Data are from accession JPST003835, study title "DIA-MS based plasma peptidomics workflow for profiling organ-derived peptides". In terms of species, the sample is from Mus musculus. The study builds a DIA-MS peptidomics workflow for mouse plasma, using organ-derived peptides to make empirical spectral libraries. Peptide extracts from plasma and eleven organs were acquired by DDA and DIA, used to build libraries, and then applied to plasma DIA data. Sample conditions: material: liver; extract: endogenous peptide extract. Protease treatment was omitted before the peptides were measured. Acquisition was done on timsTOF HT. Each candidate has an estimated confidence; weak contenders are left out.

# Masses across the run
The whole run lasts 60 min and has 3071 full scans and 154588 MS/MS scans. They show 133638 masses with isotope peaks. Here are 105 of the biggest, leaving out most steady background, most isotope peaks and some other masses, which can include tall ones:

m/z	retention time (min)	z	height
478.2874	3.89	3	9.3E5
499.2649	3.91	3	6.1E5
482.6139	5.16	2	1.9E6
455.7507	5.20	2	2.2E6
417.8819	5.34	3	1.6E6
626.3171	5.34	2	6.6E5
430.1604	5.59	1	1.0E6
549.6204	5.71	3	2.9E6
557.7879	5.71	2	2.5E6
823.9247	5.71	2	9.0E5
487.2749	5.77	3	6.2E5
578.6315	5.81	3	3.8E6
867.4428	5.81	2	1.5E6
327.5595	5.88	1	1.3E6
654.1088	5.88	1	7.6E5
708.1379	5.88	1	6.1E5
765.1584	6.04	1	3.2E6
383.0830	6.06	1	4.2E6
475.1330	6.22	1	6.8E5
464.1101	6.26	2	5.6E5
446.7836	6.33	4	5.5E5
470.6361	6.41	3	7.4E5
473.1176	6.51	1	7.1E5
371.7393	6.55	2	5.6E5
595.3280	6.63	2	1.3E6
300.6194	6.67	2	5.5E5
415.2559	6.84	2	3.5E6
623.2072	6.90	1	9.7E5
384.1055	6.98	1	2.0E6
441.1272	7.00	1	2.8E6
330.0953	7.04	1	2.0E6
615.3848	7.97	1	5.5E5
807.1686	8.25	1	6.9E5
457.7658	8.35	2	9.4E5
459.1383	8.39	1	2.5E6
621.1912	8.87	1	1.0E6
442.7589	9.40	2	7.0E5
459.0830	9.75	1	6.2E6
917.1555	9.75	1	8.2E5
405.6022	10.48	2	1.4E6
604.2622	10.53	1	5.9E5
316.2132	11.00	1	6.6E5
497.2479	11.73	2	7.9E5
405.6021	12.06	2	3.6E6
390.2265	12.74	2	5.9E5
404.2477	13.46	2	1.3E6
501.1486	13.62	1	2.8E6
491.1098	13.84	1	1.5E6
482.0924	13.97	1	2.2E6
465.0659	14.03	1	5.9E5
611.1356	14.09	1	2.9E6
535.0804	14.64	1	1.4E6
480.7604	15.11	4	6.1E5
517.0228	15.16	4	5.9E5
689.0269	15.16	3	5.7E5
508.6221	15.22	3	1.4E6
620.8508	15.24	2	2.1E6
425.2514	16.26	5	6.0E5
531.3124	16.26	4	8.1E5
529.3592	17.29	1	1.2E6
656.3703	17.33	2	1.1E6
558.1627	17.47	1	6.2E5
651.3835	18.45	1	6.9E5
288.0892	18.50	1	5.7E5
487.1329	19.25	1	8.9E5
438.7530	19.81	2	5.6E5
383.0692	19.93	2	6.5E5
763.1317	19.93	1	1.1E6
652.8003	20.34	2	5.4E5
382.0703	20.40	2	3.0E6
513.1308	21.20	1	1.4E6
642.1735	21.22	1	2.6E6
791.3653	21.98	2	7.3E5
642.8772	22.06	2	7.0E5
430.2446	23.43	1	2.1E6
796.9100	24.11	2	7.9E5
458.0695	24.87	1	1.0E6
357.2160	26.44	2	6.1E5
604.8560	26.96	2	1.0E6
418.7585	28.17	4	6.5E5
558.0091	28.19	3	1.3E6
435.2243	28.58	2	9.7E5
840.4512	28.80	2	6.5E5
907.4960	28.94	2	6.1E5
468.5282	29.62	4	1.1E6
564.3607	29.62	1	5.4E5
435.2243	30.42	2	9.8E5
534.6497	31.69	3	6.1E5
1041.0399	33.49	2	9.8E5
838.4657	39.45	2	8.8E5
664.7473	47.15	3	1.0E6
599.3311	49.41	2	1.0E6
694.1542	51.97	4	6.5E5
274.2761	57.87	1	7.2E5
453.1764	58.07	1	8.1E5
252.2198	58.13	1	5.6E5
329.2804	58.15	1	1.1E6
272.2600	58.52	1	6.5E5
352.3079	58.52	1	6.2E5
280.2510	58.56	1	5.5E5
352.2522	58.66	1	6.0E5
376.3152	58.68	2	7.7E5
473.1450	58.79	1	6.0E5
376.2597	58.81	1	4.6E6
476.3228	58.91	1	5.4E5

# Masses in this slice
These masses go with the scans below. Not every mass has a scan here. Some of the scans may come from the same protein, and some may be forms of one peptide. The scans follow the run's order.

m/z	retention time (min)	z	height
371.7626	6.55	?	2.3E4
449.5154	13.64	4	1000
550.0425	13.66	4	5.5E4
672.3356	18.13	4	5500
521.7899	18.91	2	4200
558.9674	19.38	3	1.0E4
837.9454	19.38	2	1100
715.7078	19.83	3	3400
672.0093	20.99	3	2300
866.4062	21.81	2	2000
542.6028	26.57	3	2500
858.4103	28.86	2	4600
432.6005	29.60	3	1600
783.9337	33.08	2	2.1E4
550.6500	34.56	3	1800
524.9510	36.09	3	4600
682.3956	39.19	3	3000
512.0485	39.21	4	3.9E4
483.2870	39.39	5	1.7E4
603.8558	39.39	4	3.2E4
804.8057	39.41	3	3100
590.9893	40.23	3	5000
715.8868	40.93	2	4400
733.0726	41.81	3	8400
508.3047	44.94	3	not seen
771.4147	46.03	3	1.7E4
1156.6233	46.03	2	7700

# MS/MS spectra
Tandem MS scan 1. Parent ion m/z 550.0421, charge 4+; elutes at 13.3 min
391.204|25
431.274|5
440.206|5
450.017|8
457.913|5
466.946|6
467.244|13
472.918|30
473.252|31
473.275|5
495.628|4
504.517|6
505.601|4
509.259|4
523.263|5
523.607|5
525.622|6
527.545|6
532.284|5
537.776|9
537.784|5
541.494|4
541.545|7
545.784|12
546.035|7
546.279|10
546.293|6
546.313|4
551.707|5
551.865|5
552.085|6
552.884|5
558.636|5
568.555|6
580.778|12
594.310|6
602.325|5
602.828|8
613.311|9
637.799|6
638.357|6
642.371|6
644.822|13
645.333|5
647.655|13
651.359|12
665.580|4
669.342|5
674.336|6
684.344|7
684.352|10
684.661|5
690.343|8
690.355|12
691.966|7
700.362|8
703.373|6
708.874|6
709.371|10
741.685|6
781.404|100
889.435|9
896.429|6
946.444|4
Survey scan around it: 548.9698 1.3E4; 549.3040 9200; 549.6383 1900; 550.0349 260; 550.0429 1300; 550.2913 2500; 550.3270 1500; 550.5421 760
Fragment annotation: 613.311 = y5, 684.344 = y6 +A, 781.404 = y7 +P, 391.204 = y7++, 896.429 = y8 +D, 647.655 = y17+++, 690.343 = y18+++ +K, 509.259 = b8++, 537.776 = b9++ +G, 651.359 = b11++ +KV, 708.874 = b12++ +D, 472.918 = b12+++, 703.373 = b18+++, 440.206 = y8-NH3++, 700.362 = b12-NH3++, 545.784 = p-NH3++++, 467.244 = RYF internal, 473.252 = b12+++ iso1, 546.035 = p-NH3++++ iso1, 709.371 = b12++ iso1
Plausible peptides: {"KKNNRFNDGKVDPAGRYFA": "near certain, 99%"}

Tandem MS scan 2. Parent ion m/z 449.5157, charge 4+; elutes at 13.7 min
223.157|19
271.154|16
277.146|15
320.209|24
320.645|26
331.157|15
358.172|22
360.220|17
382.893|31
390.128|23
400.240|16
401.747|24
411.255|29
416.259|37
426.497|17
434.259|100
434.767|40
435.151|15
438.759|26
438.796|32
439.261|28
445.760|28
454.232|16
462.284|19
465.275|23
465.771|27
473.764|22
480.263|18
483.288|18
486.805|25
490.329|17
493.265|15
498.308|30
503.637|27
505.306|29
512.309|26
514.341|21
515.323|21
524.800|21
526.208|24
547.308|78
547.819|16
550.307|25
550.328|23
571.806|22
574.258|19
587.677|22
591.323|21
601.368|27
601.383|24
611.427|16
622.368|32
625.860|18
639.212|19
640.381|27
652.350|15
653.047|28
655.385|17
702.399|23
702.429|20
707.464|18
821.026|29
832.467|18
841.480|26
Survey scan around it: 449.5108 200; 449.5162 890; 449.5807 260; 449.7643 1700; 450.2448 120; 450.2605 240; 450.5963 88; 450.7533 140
Fragment annotation: 416.259 = y3 +RLQ, 601.383 = y5 +GK, 702.429 = y6 +T, 271.154 = b3 +GGR, 320.209 = b6++ +VIR, 434.259 = b8++ +LD, 547.308 = b10++ +PE, 550.328 = b15+++, 622.368 = b6-NH3, 498.308 = IRLD internal
Plausible peptides: {"GGRVIRLDPETGKRLQ": "very likely, 90%"}

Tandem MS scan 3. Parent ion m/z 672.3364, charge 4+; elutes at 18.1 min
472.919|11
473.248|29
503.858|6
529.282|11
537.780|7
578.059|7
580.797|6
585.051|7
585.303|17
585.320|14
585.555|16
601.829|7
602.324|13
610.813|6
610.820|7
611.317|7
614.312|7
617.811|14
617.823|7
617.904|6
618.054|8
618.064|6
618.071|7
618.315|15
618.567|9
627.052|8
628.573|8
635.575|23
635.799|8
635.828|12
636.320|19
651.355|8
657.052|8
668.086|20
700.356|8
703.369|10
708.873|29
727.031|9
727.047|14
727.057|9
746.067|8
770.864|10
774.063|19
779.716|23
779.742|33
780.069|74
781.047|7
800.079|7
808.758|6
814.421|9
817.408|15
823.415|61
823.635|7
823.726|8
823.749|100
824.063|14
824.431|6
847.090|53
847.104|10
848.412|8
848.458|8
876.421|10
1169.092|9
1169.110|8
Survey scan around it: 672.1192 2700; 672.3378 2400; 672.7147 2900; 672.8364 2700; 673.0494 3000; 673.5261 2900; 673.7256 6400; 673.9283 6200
Against scan 1, this peptide measures about 489.18 Da heavier. Recurring here: that scan's b9++, b11++, b12++, b12+++ and b18+++. Shifted by that mass, divided by the ion's charge: scan 1's y7++ to 635.799 (y12++ here).
Fragment annotation: 635.799 = y12++, 537.780 = b9++, 601.829 = b10++ +K, 651.355 = b11++ +V, 708.873 = b12++ +D, 472.919 = b12+++, 703.369 = b18+++, 727.047 = b19+++ +A, 1169.092 = b21++ +GT, 779.742 = b21+++, 823.415 = b22+++ +M, 847.090 = b23+++ +A, 700.356 = b12-NH3++, 668.086 = p-NH3++++, 780.069 = b21+++ iso1, 823.749 = b22+++ iso1
Plausible peptides: {"KKNNRFNDGKVDPAGRYFAGTMAE": "very likely, 90%"}

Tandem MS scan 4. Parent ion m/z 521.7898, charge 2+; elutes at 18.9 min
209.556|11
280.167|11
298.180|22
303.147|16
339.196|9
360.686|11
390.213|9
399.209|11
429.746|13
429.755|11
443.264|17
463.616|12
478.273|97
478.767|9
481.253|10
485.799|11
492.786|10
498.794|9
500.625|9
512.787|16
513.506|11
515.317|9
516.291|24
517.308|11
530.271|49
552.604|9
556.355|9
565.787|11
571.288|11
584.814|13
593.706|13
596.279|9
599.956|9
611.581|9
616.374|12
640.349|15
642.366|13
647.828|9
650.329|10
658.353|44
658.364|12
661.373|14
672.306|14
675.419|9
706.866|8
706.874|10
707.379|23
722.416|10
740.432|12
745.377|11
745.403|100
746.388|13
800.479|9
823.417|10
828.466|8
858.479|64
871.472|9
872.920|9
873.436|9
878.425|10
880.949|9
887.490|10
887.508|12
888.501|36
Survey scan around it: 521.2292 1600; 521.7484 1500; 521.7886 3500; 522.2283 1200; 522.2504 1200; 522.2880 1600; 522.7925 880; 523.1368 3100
Fragment annotation: 303.147 = y2 +FH, 530.271 = y4 +NL, 658.364 = y5 +K, 745.403 = y6 +S, 858.479 = y7 +L, 429.746 = y7++, 478.273 = y8++ +P, 298.180 = b3 +SPL, 740.432 = b7, 887.490 = b8 +F, 280.167 = b3-H2O, 722.416 = b7-H2O, 512.787 = p-H2O++, 443.264 = LSKN internal
Plausible peptides: {"SPLSKNLFH": "near certain, 99%"}

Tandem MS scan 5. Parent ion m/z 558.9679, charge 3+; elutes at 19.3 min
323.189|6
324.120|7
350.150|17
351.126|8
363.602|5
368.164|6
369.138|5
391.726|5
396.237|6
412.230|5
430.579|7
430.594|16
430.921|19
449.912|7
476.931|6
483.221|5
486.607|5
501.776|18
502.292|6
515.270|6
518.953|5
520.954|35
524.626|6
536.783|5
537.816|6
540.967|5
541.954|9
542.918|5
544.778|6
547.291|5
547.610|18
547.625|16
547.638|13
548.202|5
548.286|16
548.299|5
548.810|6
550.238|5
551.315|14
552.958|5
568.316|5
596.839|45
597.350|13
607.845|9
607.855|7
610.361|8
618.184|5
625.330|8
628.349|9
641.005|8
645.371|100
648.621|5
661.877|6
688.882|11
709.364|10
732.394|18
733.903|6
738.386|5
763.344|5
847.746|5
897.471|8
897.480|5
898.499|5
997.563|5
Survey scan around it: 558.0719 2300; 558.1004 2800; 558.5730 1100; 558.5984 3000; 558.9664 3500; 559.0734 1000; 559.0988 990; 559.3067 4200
Fragment annotation: 610.361 = y6, 391.726 = y8++ +TA, 897.480 = y9 +D, 596.839 = y12++ +PVV, 645.371 = y13++ +P, 688.882 = y14++ +S, 732.394 = y15++ +S, 520.954 = y16+++ +P, 483.221 = b5, 368.164 = b4-H2O, 369.138 = b4-NH3, 552.958 = p-H2O+++
Plausible peptides: {"NPSSPPVVDTAHGKVLG": "very likely, 90%"}

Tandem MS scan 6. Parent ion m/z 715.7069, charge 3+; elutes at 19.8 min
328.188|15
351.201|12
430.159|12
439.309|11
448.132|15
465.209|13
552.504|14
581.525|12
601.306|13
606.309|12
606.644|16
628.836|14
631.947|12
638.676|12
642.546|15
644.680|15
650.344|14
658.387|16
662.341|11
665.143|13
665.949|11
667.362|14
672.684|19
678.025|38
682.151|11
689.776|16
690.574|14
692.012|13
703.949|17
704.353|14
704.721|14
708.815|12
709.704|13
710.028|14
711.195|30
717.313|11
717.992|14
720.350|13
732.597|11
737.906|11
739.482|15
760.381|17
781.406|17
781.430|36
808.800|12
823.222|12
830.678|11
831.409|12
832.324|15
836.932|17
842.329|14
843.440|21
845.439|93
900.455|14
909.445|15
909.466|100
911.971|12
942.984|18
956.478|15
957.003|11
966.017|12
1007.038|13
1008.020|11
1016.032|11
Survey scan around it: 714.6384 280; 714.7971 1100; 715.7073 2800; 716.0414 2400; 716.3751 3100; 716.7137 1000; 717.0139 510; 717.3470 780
Fragment annotation: 845.439 = y15++, 909.466 = y16++ +Q, 966.017 = y17++ +L, 678.025 = y18+++ +T, 328.188 = b3 +(+42.01)-ATL, 942.984 = b17++, 1007.038 = b18++ +K, 836.932 = y15-NH3++, 900.455 = y16-H2O++, 957.003 = y17-H2O++, 1008.020 = y18-NH3++, 709.704 = p-H2O+++, 710.028 = p-NH3+++, 430.159 = DGEQ internal
Plausible peptides: {"(+42.01)-ATLQESEVKVDGEQKLSKN": "very likely, 90%"}

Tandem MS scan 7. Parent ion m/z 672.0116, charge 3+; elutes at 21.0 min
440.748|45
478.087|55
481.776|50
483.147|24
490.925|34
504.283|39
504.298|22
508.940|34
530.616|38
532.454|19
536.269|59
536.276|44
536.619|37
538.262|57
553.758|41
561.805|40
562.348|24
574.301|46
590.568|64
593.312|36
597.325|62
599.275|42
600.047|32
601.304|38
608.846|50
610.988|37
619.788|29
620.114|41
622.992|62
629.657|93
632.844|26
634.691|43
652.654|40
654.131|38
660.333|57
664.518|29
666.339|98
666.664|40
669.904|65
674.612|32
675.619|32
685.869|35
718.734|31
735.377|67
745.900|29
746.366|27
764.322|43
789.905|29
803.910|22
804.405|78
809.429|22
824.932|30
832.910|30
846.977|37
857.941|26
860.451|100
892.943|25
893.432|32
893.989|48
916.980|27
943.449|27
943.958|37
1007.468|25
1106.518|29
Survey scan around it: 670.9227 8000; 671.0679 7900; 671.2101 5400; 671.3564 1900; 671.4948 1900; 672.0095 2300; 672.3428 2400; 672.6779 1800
Fragment annotation: 893.432 = y7, 1007.468 = y8 +N, 1106.518 = y9 +V, 553.758 = y9++, 892.943 = y15++, 943.449 = y16++ +T, 504.283 = b9++, 735.377 = b13++, 803.910 = b14++ +H, 860.451 = b15++ +L, 601.304 = y10-H2O++, 666.339 = p-NH3+++, 943.958 = y16++ iso1
Plausible peptides: {"KTANKDHLVNAYNHLFE": "near certain, 99%"}

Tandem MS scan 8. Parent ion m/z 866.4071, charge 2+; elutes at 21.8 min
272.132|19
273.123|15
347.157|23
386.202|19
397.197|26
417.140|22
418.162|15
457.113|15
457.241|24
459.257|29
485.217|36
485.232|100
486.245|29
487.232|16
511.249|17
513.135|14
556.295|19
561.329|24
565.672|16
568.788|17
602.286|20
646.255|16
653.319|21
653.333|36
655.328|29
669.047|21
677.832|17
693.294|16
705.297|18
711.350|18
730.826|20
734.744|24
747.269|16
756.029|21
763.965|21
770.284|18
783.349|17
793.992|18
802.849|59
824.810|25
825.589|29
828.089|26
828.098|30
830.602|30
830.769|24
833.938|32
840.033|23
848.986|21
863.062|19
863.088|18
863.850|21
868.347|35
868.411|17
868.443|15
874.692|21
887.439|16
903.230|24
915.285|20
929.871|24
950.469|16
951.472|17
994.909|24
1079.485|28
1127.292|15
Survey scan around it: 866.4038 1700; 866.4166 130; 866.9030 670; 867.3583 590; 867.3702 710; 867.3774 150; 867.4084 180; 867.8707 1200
Fragment annotation: 783.349 = y7, 1079.485 = y11, 485.232 = b6, 653.319 = b8 +PA, 457.241 = a6
Plausible peptides: {"AEAAAAPAPAAGPGQM(+15.99)SFT": "toss-up, 60%"}

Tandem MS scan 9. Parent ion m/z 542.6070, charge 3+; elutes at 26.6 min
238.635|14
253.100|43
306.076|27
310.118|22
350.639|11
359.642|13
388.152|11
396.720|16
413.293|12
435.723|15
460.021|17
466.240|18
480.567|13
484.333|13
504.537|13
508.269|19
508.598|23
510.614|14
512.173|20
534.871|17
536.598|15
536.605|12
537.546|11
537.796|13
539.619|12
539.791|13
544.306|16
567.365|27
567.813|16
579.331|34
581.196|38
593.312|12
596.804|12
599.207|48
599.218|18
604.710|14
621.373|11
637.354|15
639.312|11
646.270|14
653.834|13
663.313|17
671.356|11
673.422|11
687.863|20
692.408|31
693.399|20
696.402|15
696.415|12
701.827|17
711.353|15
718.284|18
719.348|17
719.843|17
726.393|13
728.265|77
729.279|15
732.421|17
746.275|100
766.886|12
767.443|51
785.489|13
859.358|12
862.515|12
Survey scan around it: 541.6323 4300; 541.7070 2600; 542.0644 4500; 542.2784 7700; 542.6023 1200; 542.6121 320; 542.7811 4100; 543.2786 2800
Fragment annotation: 567.365 = y5, 696.402 = y6 +E, 767.443 = y7 +A, 310.118 = b3 +DHG, 512.173 = b5 +SD, 599.207 = b6 +S, 746.275 = b7 +F, 859.358 = b8 +L, 719.348 = b13++, 862.515 = y8-H2O, 581.196 = b6-H2O, 728.265 = b7-H2O, 766.886 = b14-H2O++, 718.284 = a7, 536.598 = p-H2O+++, 466.240 = AEHK internal, 719.843 = b13++ iso1
Plausible peptides: {"DHGSDSFLAEHKLLG": "near certain, 99%"}

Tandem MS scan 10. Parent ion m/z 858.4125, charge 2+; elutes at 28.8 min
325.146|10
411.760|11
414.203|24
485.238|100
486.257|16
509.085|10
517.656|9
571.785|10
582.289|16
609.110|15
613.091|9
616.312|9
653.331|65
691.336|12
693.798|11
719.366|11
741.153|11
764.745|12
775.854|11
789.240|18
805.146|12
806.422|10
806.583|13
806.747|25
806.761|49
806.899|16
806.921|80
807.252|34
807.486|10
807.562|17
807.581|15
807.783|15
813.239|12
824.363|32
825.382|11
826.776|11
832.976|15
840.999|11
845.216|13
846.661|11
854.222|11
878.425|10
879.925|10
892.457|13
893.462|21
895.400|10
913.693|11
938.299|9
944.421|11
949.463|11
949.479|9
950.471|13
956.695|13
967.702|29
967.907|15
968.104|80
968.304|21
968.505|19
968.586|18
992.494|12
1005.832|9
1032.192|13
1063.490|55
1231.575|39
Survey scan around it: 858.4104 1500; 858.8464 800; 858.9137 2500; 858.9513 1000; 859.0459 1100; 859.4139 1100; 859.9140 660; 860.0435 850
Fragment annotation: 824.363 = y8, 895.400 = y9 +A, 1063.490 = y11 +PA, 1231.575 = y13 +PA, 414.203 = b5, 485.238 = b6 +A, 582.289 = b7 +P, 653.331 = b8 +A, 892.457 = b11 +PAA, 949.479 = b12 +G
Plausible peptides: {"AEAAAAPAPAAGPGQMSFT": "very likely, 90%"}

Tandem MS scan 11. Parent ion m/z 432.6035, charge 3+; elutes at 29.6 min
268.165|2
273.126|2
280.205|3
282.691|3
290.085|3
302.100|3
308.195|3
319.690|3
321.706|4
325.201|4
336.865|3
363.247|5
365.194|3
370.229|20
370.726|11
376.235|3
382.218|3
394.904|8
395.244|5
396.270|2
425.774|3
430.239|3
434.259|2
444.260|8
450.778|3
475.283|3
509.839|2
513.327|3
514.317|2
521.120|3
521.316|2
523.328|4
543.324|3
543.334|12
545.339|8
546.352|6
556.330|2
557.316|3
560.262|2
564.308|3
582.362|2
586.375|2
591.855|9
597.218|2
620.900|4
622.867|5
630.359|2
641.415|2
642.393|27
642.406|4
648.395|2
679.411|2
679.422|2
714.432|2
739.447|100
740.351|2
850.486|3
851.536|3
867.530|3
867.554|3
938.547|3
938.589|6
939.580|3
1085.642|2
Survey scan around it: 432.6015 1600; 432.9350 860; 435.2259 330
Fragment annotation: 545.339 = y5, 642.393 = y6 +P, 321.706 = y6++, 739.447 = y7 +P, 370.229 = y7++, 867.530 = y8 +K, 938.589 = y9 +A, 1085.642 = y10 +F, 543.324 = y10++, 591.855 = y11++ +P, 394.904 = y11+++, 376.235 = b7++, 648.395 = p++, 268.165 = PLG internal, 308.195 = PPL internal, 444.260 = PFAK internal
Plausible peptides: {"IPFAKPPLGSLR": "near certain, 99%"}

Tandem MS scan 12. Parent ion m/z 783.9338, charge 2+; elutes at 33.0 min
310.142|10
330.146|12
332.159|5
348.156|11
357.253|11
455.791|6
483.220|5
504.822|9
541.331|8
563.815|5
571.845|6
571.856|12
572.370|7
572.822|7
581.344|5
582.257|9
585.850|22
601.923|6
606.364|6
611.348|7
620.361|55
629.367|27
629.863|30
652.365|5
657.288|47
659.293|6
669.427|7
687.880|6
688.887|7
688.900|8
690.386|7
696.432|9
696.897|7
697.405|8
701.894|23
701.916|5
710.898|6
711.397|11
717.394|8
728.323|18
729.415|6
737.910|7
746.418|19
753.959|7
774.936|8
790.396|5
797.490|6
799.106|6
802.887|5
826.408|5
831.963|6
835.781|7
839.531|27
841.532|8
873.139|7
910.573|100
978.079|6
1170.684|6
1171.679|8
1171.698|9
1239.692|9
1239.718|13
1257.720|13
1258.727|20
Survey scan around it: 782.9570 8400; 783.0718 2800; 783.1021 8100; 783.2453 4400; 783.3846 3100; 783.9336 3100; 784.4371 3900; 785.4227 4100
Fragment annotation: 310.142 = y3 +YAG, 657.288 = y6 +PYS, 728.323 = y7 +A, 541.331 = b6, 669.427 = b7 +K, 839.531 = b9 +GI, 910.573 = b10 +A, 455.791 = b10++, 1170.684 = b12 +PY, 585.850 = b12++, 1257.720 = b13 +S, 629.367 = b13++, 710.898 = b14++ +Y, 746.418 = b15++ +A, 1239.718 = b13-H2O, 620.361 = b13-H2O++, 701.894 = b14-H2O++, 737.910 = b15-NH3++, 774.936 = p-H2O++, 330.146 = PYS-H2O internal, 332.159 = APY internal, 348.156 = PYS internal, 582.257 = PYSYA internal, 629.863 = b13++ iso1, 711.397 = b14++ iso1, 1171.679 = b12 iso1, 1258.727 = b13 iso1
Plausible peptides: {"ITGLGVKGIAPYSYAG": "near certain, 99%"}

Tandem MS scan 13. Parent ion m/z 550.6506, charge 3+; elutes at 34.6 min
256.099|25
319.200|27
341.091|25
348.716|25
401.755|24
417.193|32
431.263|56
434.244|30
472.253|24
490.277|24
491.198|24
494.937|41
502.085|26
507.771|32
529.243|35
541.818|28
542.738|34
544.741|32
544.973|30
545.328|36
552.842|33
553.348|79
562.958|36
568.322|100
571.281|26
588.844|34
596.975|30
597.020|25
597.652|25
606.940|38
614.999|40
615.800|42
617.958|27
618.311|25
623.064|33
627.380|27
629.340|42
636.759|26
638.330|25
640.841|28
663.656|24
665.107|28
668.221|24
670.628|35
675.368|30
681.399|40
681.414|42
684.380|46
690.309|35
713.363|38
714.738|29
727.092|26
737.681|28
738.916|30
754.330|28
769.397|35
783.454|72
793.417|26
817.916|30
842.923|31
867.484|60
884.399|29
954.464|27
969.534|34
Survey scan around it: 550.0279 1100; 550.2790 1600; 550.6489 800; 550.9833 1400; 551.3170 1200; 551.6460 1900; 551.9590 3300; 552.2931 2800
Fragment annotation: 431.263 = y5, 568.322 = y6 +H, 681.399 = y7 +I, 867.484 = y8 +W, 434.244 = y8++, 553.348 = b5, 684.380 = b6 +M, 783.454 = b7 +V, 969.534 = b8 +W, 541.818 = b9++ +I, 544.973 = p-NH3+++, 417.193 = MVW internal
Plausible peptides: {"SRLPVMVWIHGGGLK": "very likely, 90%"}

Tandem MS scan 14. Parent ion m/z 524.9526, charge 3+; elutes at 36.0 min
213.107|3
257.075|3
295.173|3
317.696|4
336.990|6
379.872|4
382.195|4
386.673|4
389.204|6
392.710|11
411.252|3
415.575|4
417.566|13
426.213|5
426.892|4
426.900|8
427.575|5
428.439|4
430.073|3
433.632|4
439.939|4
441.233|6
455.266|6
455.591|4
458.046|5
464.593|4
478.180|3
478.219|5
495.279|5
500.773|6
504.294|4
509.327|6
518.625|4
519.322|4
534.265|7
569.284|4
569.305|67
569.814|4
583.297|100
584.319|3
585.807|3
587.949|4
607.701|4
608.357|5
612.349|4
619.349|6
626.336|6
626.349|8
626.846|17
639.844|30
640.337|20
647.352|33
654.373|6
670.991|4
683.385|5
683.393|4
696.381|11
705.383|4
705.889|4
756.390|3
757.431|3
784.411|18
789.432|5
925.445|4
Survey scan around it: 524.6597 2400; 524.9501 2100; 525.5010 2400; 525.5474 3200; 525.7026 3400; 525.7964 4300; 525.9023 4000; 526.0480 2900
Fragment annotation: 789.432 = y6, 534.265 = b4, 647.352 = b5 +I, 784.411 = b6 +H, 392.710 = b6++, 441.233 = b7++ +P, 583.297 = b9++ +FH, 639.844 = b10++ +L, 696.381 = b11++ +L, 608.357 = PFHLL internal
Plausible peptides: {"DRVYIHPFHLLY": "near certain, 99%"}

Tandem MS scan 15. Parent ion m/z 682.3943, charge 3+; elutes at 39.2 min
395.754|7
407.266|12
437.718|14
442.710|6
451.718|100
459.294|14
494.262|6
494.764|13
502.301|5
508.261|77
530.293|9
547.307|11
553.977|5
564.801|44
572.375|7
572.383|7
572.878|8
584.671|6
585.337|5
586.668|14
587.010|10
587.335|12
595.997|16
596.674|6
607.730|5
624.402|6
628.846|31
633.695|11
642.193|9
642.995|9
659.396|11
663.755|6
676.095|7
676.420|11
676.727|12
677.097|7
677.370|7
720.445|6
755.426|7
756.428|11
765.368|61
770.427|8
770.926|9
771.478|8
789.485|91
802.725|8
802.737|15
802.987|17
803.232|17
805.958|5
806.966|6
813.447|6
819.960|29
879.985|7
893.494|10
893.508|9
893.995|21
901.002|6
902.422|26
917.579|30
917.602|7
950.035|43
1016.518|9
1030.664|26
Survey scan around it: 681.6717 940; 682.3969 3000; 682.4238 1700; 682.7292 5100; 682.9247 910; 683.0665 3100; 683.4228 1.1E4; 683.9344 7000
Fragment annotation: 407.266 = y3 +FLK, 789.485 = y7, 917.579 = y8 +K, 459.294 = y8++, 1030.664 = y9 +I, 572.375 = y10++ +L, 765.368 = b6, 902.422 = b7 +H, 451.718 = b7++, 508.261 = b8++ +L, 564.801 = b9++ +I, 628.846 = b10++ +K, 677.370 = b11++ +P, 770.427 = b13++ +SV, 819.960 = b14++ +V, 893.494 = b15++ +F, 950.035 = b16++ +L, 771.478 = y7-H2O, 442.710 = b7-H2O++, 676.727 = p-NH3+++, 530.293 = PSVVF internal, 572.878 = y10++ iso1, 770.926 = b13++ iso1
Plausible peptides: {"(+42.01)-SFRFGQHLIKPSVVFLK": "near certain, 99%"}

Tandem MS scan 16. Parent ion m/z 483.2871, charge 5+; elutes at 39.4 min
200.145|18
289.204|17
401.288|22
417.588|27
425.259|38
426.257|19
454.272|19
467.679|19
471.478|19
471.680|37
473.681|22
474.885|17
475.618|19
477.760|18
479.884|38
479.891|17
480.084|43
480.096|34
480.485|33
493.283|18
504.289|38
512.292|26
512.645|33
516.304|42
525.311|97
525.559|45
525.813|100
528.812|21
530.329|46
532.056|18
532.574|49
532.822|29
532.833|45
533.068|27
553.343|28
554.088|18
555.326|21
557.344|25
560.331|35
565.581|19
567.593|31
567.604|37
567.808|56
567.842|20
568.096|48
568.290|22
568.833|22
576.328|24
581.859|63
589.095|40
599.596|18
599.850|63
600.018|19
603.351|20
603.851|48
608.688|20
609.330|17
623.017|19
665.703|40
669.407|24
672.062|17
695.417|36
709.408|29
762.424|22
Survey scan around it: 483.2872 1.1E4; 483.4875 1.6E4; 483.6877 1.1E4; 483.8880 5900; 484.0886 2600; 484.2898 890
Fragment annotation: 401.288 = y3 +LLR, 530.329 = y4 +E, 425.259 = y6++ +YR, 525.311 = y8++ +SL, 581.859 = y9++ +L, 695.417 = y11++ +QV, 426.257 = y17^5, 512.292 = b8++, 576.328 = b9++ +Q, 669.407 = y5-NH3, 516.304 = y8-H2O++, 567.808 = b9-NH3++, 479.884 = p-NH3^5, 480.084 = p-NH3^5 iso1, 525.813 = y8++ iso1
Plausible peptides: {"(+42.01)-SRPSRLQRQVLSLYRELLR": "very likely, 90%"}

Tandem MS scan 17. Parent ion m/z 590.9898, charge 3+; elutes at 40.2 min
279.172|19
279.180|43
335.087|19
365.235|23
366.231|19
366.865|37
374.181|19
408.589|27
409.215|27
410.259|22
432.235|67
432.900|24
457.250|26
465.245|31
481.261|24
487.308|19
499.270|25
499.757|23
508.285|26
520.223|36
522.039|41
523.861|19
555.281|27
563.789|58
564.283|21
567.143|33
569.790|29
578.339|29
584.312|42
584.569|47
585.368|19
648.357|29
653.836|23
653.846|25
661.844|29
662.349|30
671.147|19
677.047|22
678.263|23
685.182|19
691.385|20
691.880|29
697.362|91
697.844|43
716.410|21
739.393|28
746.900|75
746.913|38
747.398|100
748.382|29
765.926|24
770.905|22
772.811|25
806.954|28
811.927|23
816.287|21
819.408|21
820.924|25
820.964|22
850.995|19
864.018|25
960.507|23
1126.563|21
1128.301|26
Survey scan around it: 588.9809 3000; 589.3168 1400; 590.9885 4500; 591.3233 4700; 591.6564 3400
Fragment annotation: 279.172 = y2 +FL, 365.235 = b3 +KHV, 578.339 = b5 +NV, 499.757 = b9++, 1126.563 = b10 +Q, 563.789 = b10++, 661.844 = b12++ +PV, 697.362 = b13++ +A, 746.900 = b14++ +V, 555.281 = b10-NH3++, 811.927 = b15-NH3++, 662.349 = b12++ iso1, 747.398 = b14++ iso1
Plausible peptides: {"KHVNVEGFSQPVAVFL": "very likely, 90%"}

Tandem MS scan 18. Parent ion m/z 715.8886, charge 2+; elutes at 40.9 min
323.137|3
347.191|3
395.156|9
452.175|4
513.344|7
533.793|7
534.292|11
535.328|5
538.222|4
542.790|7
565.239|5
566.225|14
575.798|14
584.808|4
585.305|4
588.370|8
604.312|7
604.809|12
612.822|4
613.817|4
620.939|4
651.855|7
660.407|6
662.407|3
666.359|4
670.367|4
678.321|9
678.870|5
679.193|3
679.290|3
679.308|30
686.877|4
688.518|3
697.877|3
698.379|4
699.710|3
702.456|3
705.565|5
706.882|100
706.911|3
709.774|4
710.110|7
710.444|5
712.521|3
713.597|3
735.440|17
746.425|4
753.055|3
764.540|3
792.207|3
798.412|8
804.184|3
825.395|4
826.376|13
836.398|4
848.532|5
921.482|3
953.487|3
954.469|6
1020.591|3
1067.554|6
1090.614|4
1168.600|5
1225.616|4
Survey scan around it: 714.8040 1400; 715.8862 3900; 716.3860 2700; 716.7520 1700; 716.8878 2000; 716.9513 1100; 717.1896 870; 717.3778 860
Fragment annotation: 347.191 = y4, 588.370 = y6 +KI, 735.440 = y7 +F, 848.532 = y8 +I, 1090.614 = y11 +AGN, 651.855 = y13++ +PD, 542.790 = b10++, 323.137 = b3-H2O, 395.156 = b4-NH3, 452.175 = b5-NH3, 565.239 = b6-H2O, 566.225 = b6-NH3, 678.321 = b7-H2O, 679.308 = b7-NH3, 825.395 = b8-H2O, 826.376 = b8-NH3, 953.487 = b9-H2O, 954.469 = b9-NH3, 1067.554 = b10-NH3, 533.793 = b10-H2O++, 1168.600 = b11-NH3, 584.808 = b11-NH3++, 1225.616 = b12-NH3, 612.822 = b12-H2O++, 706.882 = p-H2O++, 585.305 = b11-NH3++ iso1
Plausible peptides: {"QPDAGNIFKITGLG": "very likely, 90%"}

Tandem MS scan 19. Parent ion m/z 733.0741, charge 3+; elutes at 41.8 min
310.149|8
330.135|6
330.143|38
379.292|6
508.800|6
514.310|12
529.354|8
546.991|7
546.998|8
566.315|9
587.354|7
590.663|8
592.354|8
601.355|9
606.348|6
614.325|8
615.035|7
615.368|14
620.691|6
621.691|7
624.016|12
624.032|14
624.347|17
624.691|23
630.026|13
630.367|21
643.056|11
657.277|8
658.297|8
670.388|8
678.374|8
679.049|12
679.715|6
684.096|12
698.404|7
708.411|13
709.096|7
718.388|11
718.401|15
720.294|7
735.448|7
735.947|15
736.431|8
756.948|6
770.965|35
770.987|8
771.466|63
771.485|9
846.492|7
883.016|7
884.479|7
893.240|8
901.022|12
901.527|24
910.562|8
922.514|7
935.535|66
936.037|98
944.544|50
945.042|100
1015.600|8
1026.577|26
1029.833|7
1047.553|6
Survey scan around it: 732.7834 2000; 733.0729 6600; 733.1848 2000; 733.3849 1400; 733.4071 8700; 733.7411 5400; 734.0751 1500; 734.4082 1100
Against scan 12, the neutral mass is about 630.35 Da heavier. Shared peaks include that scan's y6. Moved by the same mass, divided by the ion's charge: scan 12's b10++ to 770.965 (b16++ here), b12++ to 901.022 (b18++ here), b13++ to 944.544 (b19++ here).
Fragment annotation: 657.277 = y6, 1015.600 = b10, 735.448 = b15++, 770.965 = b16++ +A, 901.022 = b18++ +PY, 944.544 = b19++ +S, 718.388 = y15-H2O++, 1026.577 = y20-NH3++, 614.325 = b6-NH3, 670.388 = b14-NH3++, 935.535 = b19-H2O++, 936.037 = b19-NH3++, 771.466 = b16++ iso1, 901.527 = b18++ iso1, 945.042 = b19++ iso1
Plausible peptides: {"AGNIFKITGLGVKGIAPYSYAG": "toss-up, 60%"}

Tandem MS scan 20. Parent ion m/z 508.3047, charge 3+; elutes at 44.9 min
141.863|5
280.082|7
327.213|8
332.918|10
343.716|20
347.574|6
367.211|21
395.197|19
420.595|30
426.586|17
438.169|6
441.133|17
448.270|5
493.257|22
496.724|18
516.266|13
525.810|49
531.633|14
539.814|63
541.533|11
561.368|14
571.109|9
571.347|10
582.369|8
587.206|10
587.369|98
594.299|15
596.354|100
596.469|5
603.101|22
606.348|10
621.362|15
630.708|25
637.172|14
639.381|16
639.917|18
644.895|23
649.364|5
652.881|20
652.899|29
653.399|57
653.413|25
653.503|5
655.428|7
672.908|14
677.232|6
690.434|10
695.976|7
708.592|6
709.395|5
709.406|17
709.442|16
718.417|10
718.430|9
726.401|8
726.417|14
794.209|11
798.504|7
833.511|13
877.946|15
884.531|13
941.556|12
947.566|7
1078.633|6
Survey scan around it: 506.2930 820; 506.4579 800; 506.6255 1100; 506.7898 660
Fragment annotation: 582.369 = y5, 639.381 = y6 +G, 726.417 = y7 +S, 327.213 = b3 +AVR, 587.369 = b5 +LF, 884.531 = b8 +PLS, 941.556 = b9 +G, 1078.633 = b10 +H, 539.814 = b10++, 596.354 = b11++ +L, 652.899 = b12++ +L, 709.442 = b13++ +L, 621.362 = y6-H2O
Plausible peptides: {"AVRLFPLSGHLLLS": "very likely, 90%"}

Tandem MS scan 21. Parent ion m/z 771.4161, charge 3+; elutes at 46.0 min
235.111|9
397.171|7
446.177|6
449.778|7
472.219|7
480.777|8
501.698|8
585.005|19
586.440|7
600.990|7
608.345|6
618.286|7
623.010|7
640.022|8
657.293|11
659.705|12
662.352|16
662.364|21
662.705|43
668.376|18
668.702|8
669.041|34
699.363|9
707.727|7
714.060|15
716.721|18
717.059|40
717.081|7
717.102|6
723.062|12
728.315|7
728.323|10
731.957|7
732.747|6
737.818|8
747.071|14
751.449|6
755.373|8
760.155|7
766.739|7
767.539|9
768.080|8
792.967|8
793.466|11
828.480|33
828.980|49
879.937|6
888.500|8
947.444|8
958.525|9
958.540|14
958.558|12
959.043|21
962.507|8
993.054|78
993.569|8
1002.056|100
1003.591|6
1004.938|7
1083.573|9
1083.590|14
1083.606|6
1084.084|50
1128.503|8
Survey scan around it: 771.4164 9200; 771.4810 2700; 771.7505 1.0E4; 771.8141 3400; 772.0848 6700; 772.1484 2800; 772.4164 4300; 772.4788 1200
Against scan 12, the neutral mass is about 745.37 Da heavier. Shared peaks include that scan's y6 and y7. Moved by the same mass, divided by the ion's charge: that scan's b10++ to 828.480 (b17++ here), b12++ to 958.540 (b19++ here), b13++ to 1002.056 (b20++ here), b14++ to 1083.590 (b21++ here).
Fragment annotation: 397.171 = y4, 657.293 = y6 +PY, 728.323 = y7 +A, 618.286 = b6, 792.967 = b16++, 828.480 = b17++ +A, 958.540 = b19++ +PY, 1002.056 = b20++ +S, 1083.590 = b21++ +Y, 993.054 = b20-H2O++, 793.466 = b16++ iso1, 828.980 = b17++ iso1, 959.043 = b19++ iso1
Plausible peptides: {"DAGNIFKITGLGVKGIAPYSYAG": "very likely, 90%"}

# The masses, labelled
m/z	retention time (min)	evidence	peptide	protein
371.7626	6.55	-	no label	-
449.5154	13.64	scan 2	GGRVIRLDPETGKRLQ	Rgn
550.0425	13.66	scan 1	KKNNRFNDGKVDPAGRYFA	Rgn
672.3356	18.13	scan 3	KKNNRFNDGKVDPAGRYFAGTMAE	Rgn
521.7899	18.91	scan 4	SPLSKNLFH	Ces1f
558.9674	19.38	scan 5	NPSSPPVVDTAHGKVLG	Ces1f
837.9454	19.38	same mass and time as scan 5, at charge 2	NPSSPPVVDTAHGKVLG	Ces1f
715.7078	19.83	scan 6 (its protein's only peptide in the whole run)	(+42.01)-ATLQESEVKVDGEQKLSKN	Kars1 (rests on one peptide)
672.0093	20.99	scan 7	KTANKDHLVNAYNHLFE	Fkbp3
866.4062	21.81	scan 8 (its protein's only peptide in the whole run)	AEAAAAPAPAAGPGQM(+15.99)SFT (uncertain)	Atp5f1d, if the peptide is right (rests on one peptide)
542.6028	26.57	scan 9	DHGSDSFLAEHKLLG	Fkbp3
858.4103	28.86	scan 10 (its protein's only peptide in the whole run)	AEAAAAPAPAAGPGQMSFT	Atp5f1d (rests on one peptide)
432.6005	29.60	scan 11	IPFAKPPLGSLR	Ces1f
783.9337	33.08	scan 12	ITGLGVKGIAPYSYAG	Rgn
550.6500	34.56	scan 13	SRLPVMVWIHGGGLK	Ces1f
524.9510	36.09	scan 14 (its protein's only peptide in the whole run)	DRVYIHPFHLLY	Agt (rests on one peptide)
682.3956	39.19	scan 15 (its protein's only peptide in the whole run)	(+42.01)-SFRFGQHLIKPSVVFLK	Fhit (rests on one peptide)
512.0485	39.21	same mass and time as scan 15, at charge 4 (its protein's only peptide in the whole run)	(+42.01)-SFRFGQHLIKPSVVFLK	Fhit (rests on one peptide)
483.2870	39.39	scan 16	(+42.01)-SRPSRLQRQVLSLYRELLR	Sdhaf1
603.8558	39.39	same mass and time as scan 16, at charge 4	(+42.01)-SRPSRLQRQVLSLYRELLR	Sdhaf1
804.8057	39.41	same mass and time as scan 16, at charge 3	(+42.01)-SRPSRLQRQVLSLYRELLR	Sdhaf1
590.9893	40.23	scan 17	KHVNVEGFSQPVAVFL	Ces1f
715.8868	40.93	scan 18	QPDAGNIFKITGLG	Rgn
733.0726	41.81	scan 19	AGNIFKITGLGVKGIAPYSYAG (uncertain)	Rgn, if the peptide is right
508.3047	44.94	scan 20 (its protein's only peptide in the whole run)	AVRLFPLSGHLLLS	Cdc40 (rests on one peptide)
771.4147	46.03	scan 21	DAGNIFKITGLGVKGIAPYSYAG	Rgn
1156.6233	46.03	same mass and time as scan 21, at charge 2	DAGNIFKITGLGVKGIAPYSYAG	Rgn

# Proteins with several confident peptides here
- Scans 1, 2, 3, 12, 18 and 21: 6 peptides of Regucalcin (Rgn, Q64374). These scans cover residues 97-120, 221-236 and 275-299 of its 299 residues. Scan 19 may belong here too.
- Scans 4, 5, 11, 13 and 17: 5 peptides of Carboxylesterase 1F (Ces1f, Q91WU0). These scans cover residues 19-51, 53-64, 131-145 and 233-241 of its 561 residues.
- Scans 7 and 9: 2 peptides of Peptidyl-prolyl cis-trans isomerase FKBP3 (Fkbp3, Q62446). These scans cover residues 31-45 and 52-68 of its 224 residues.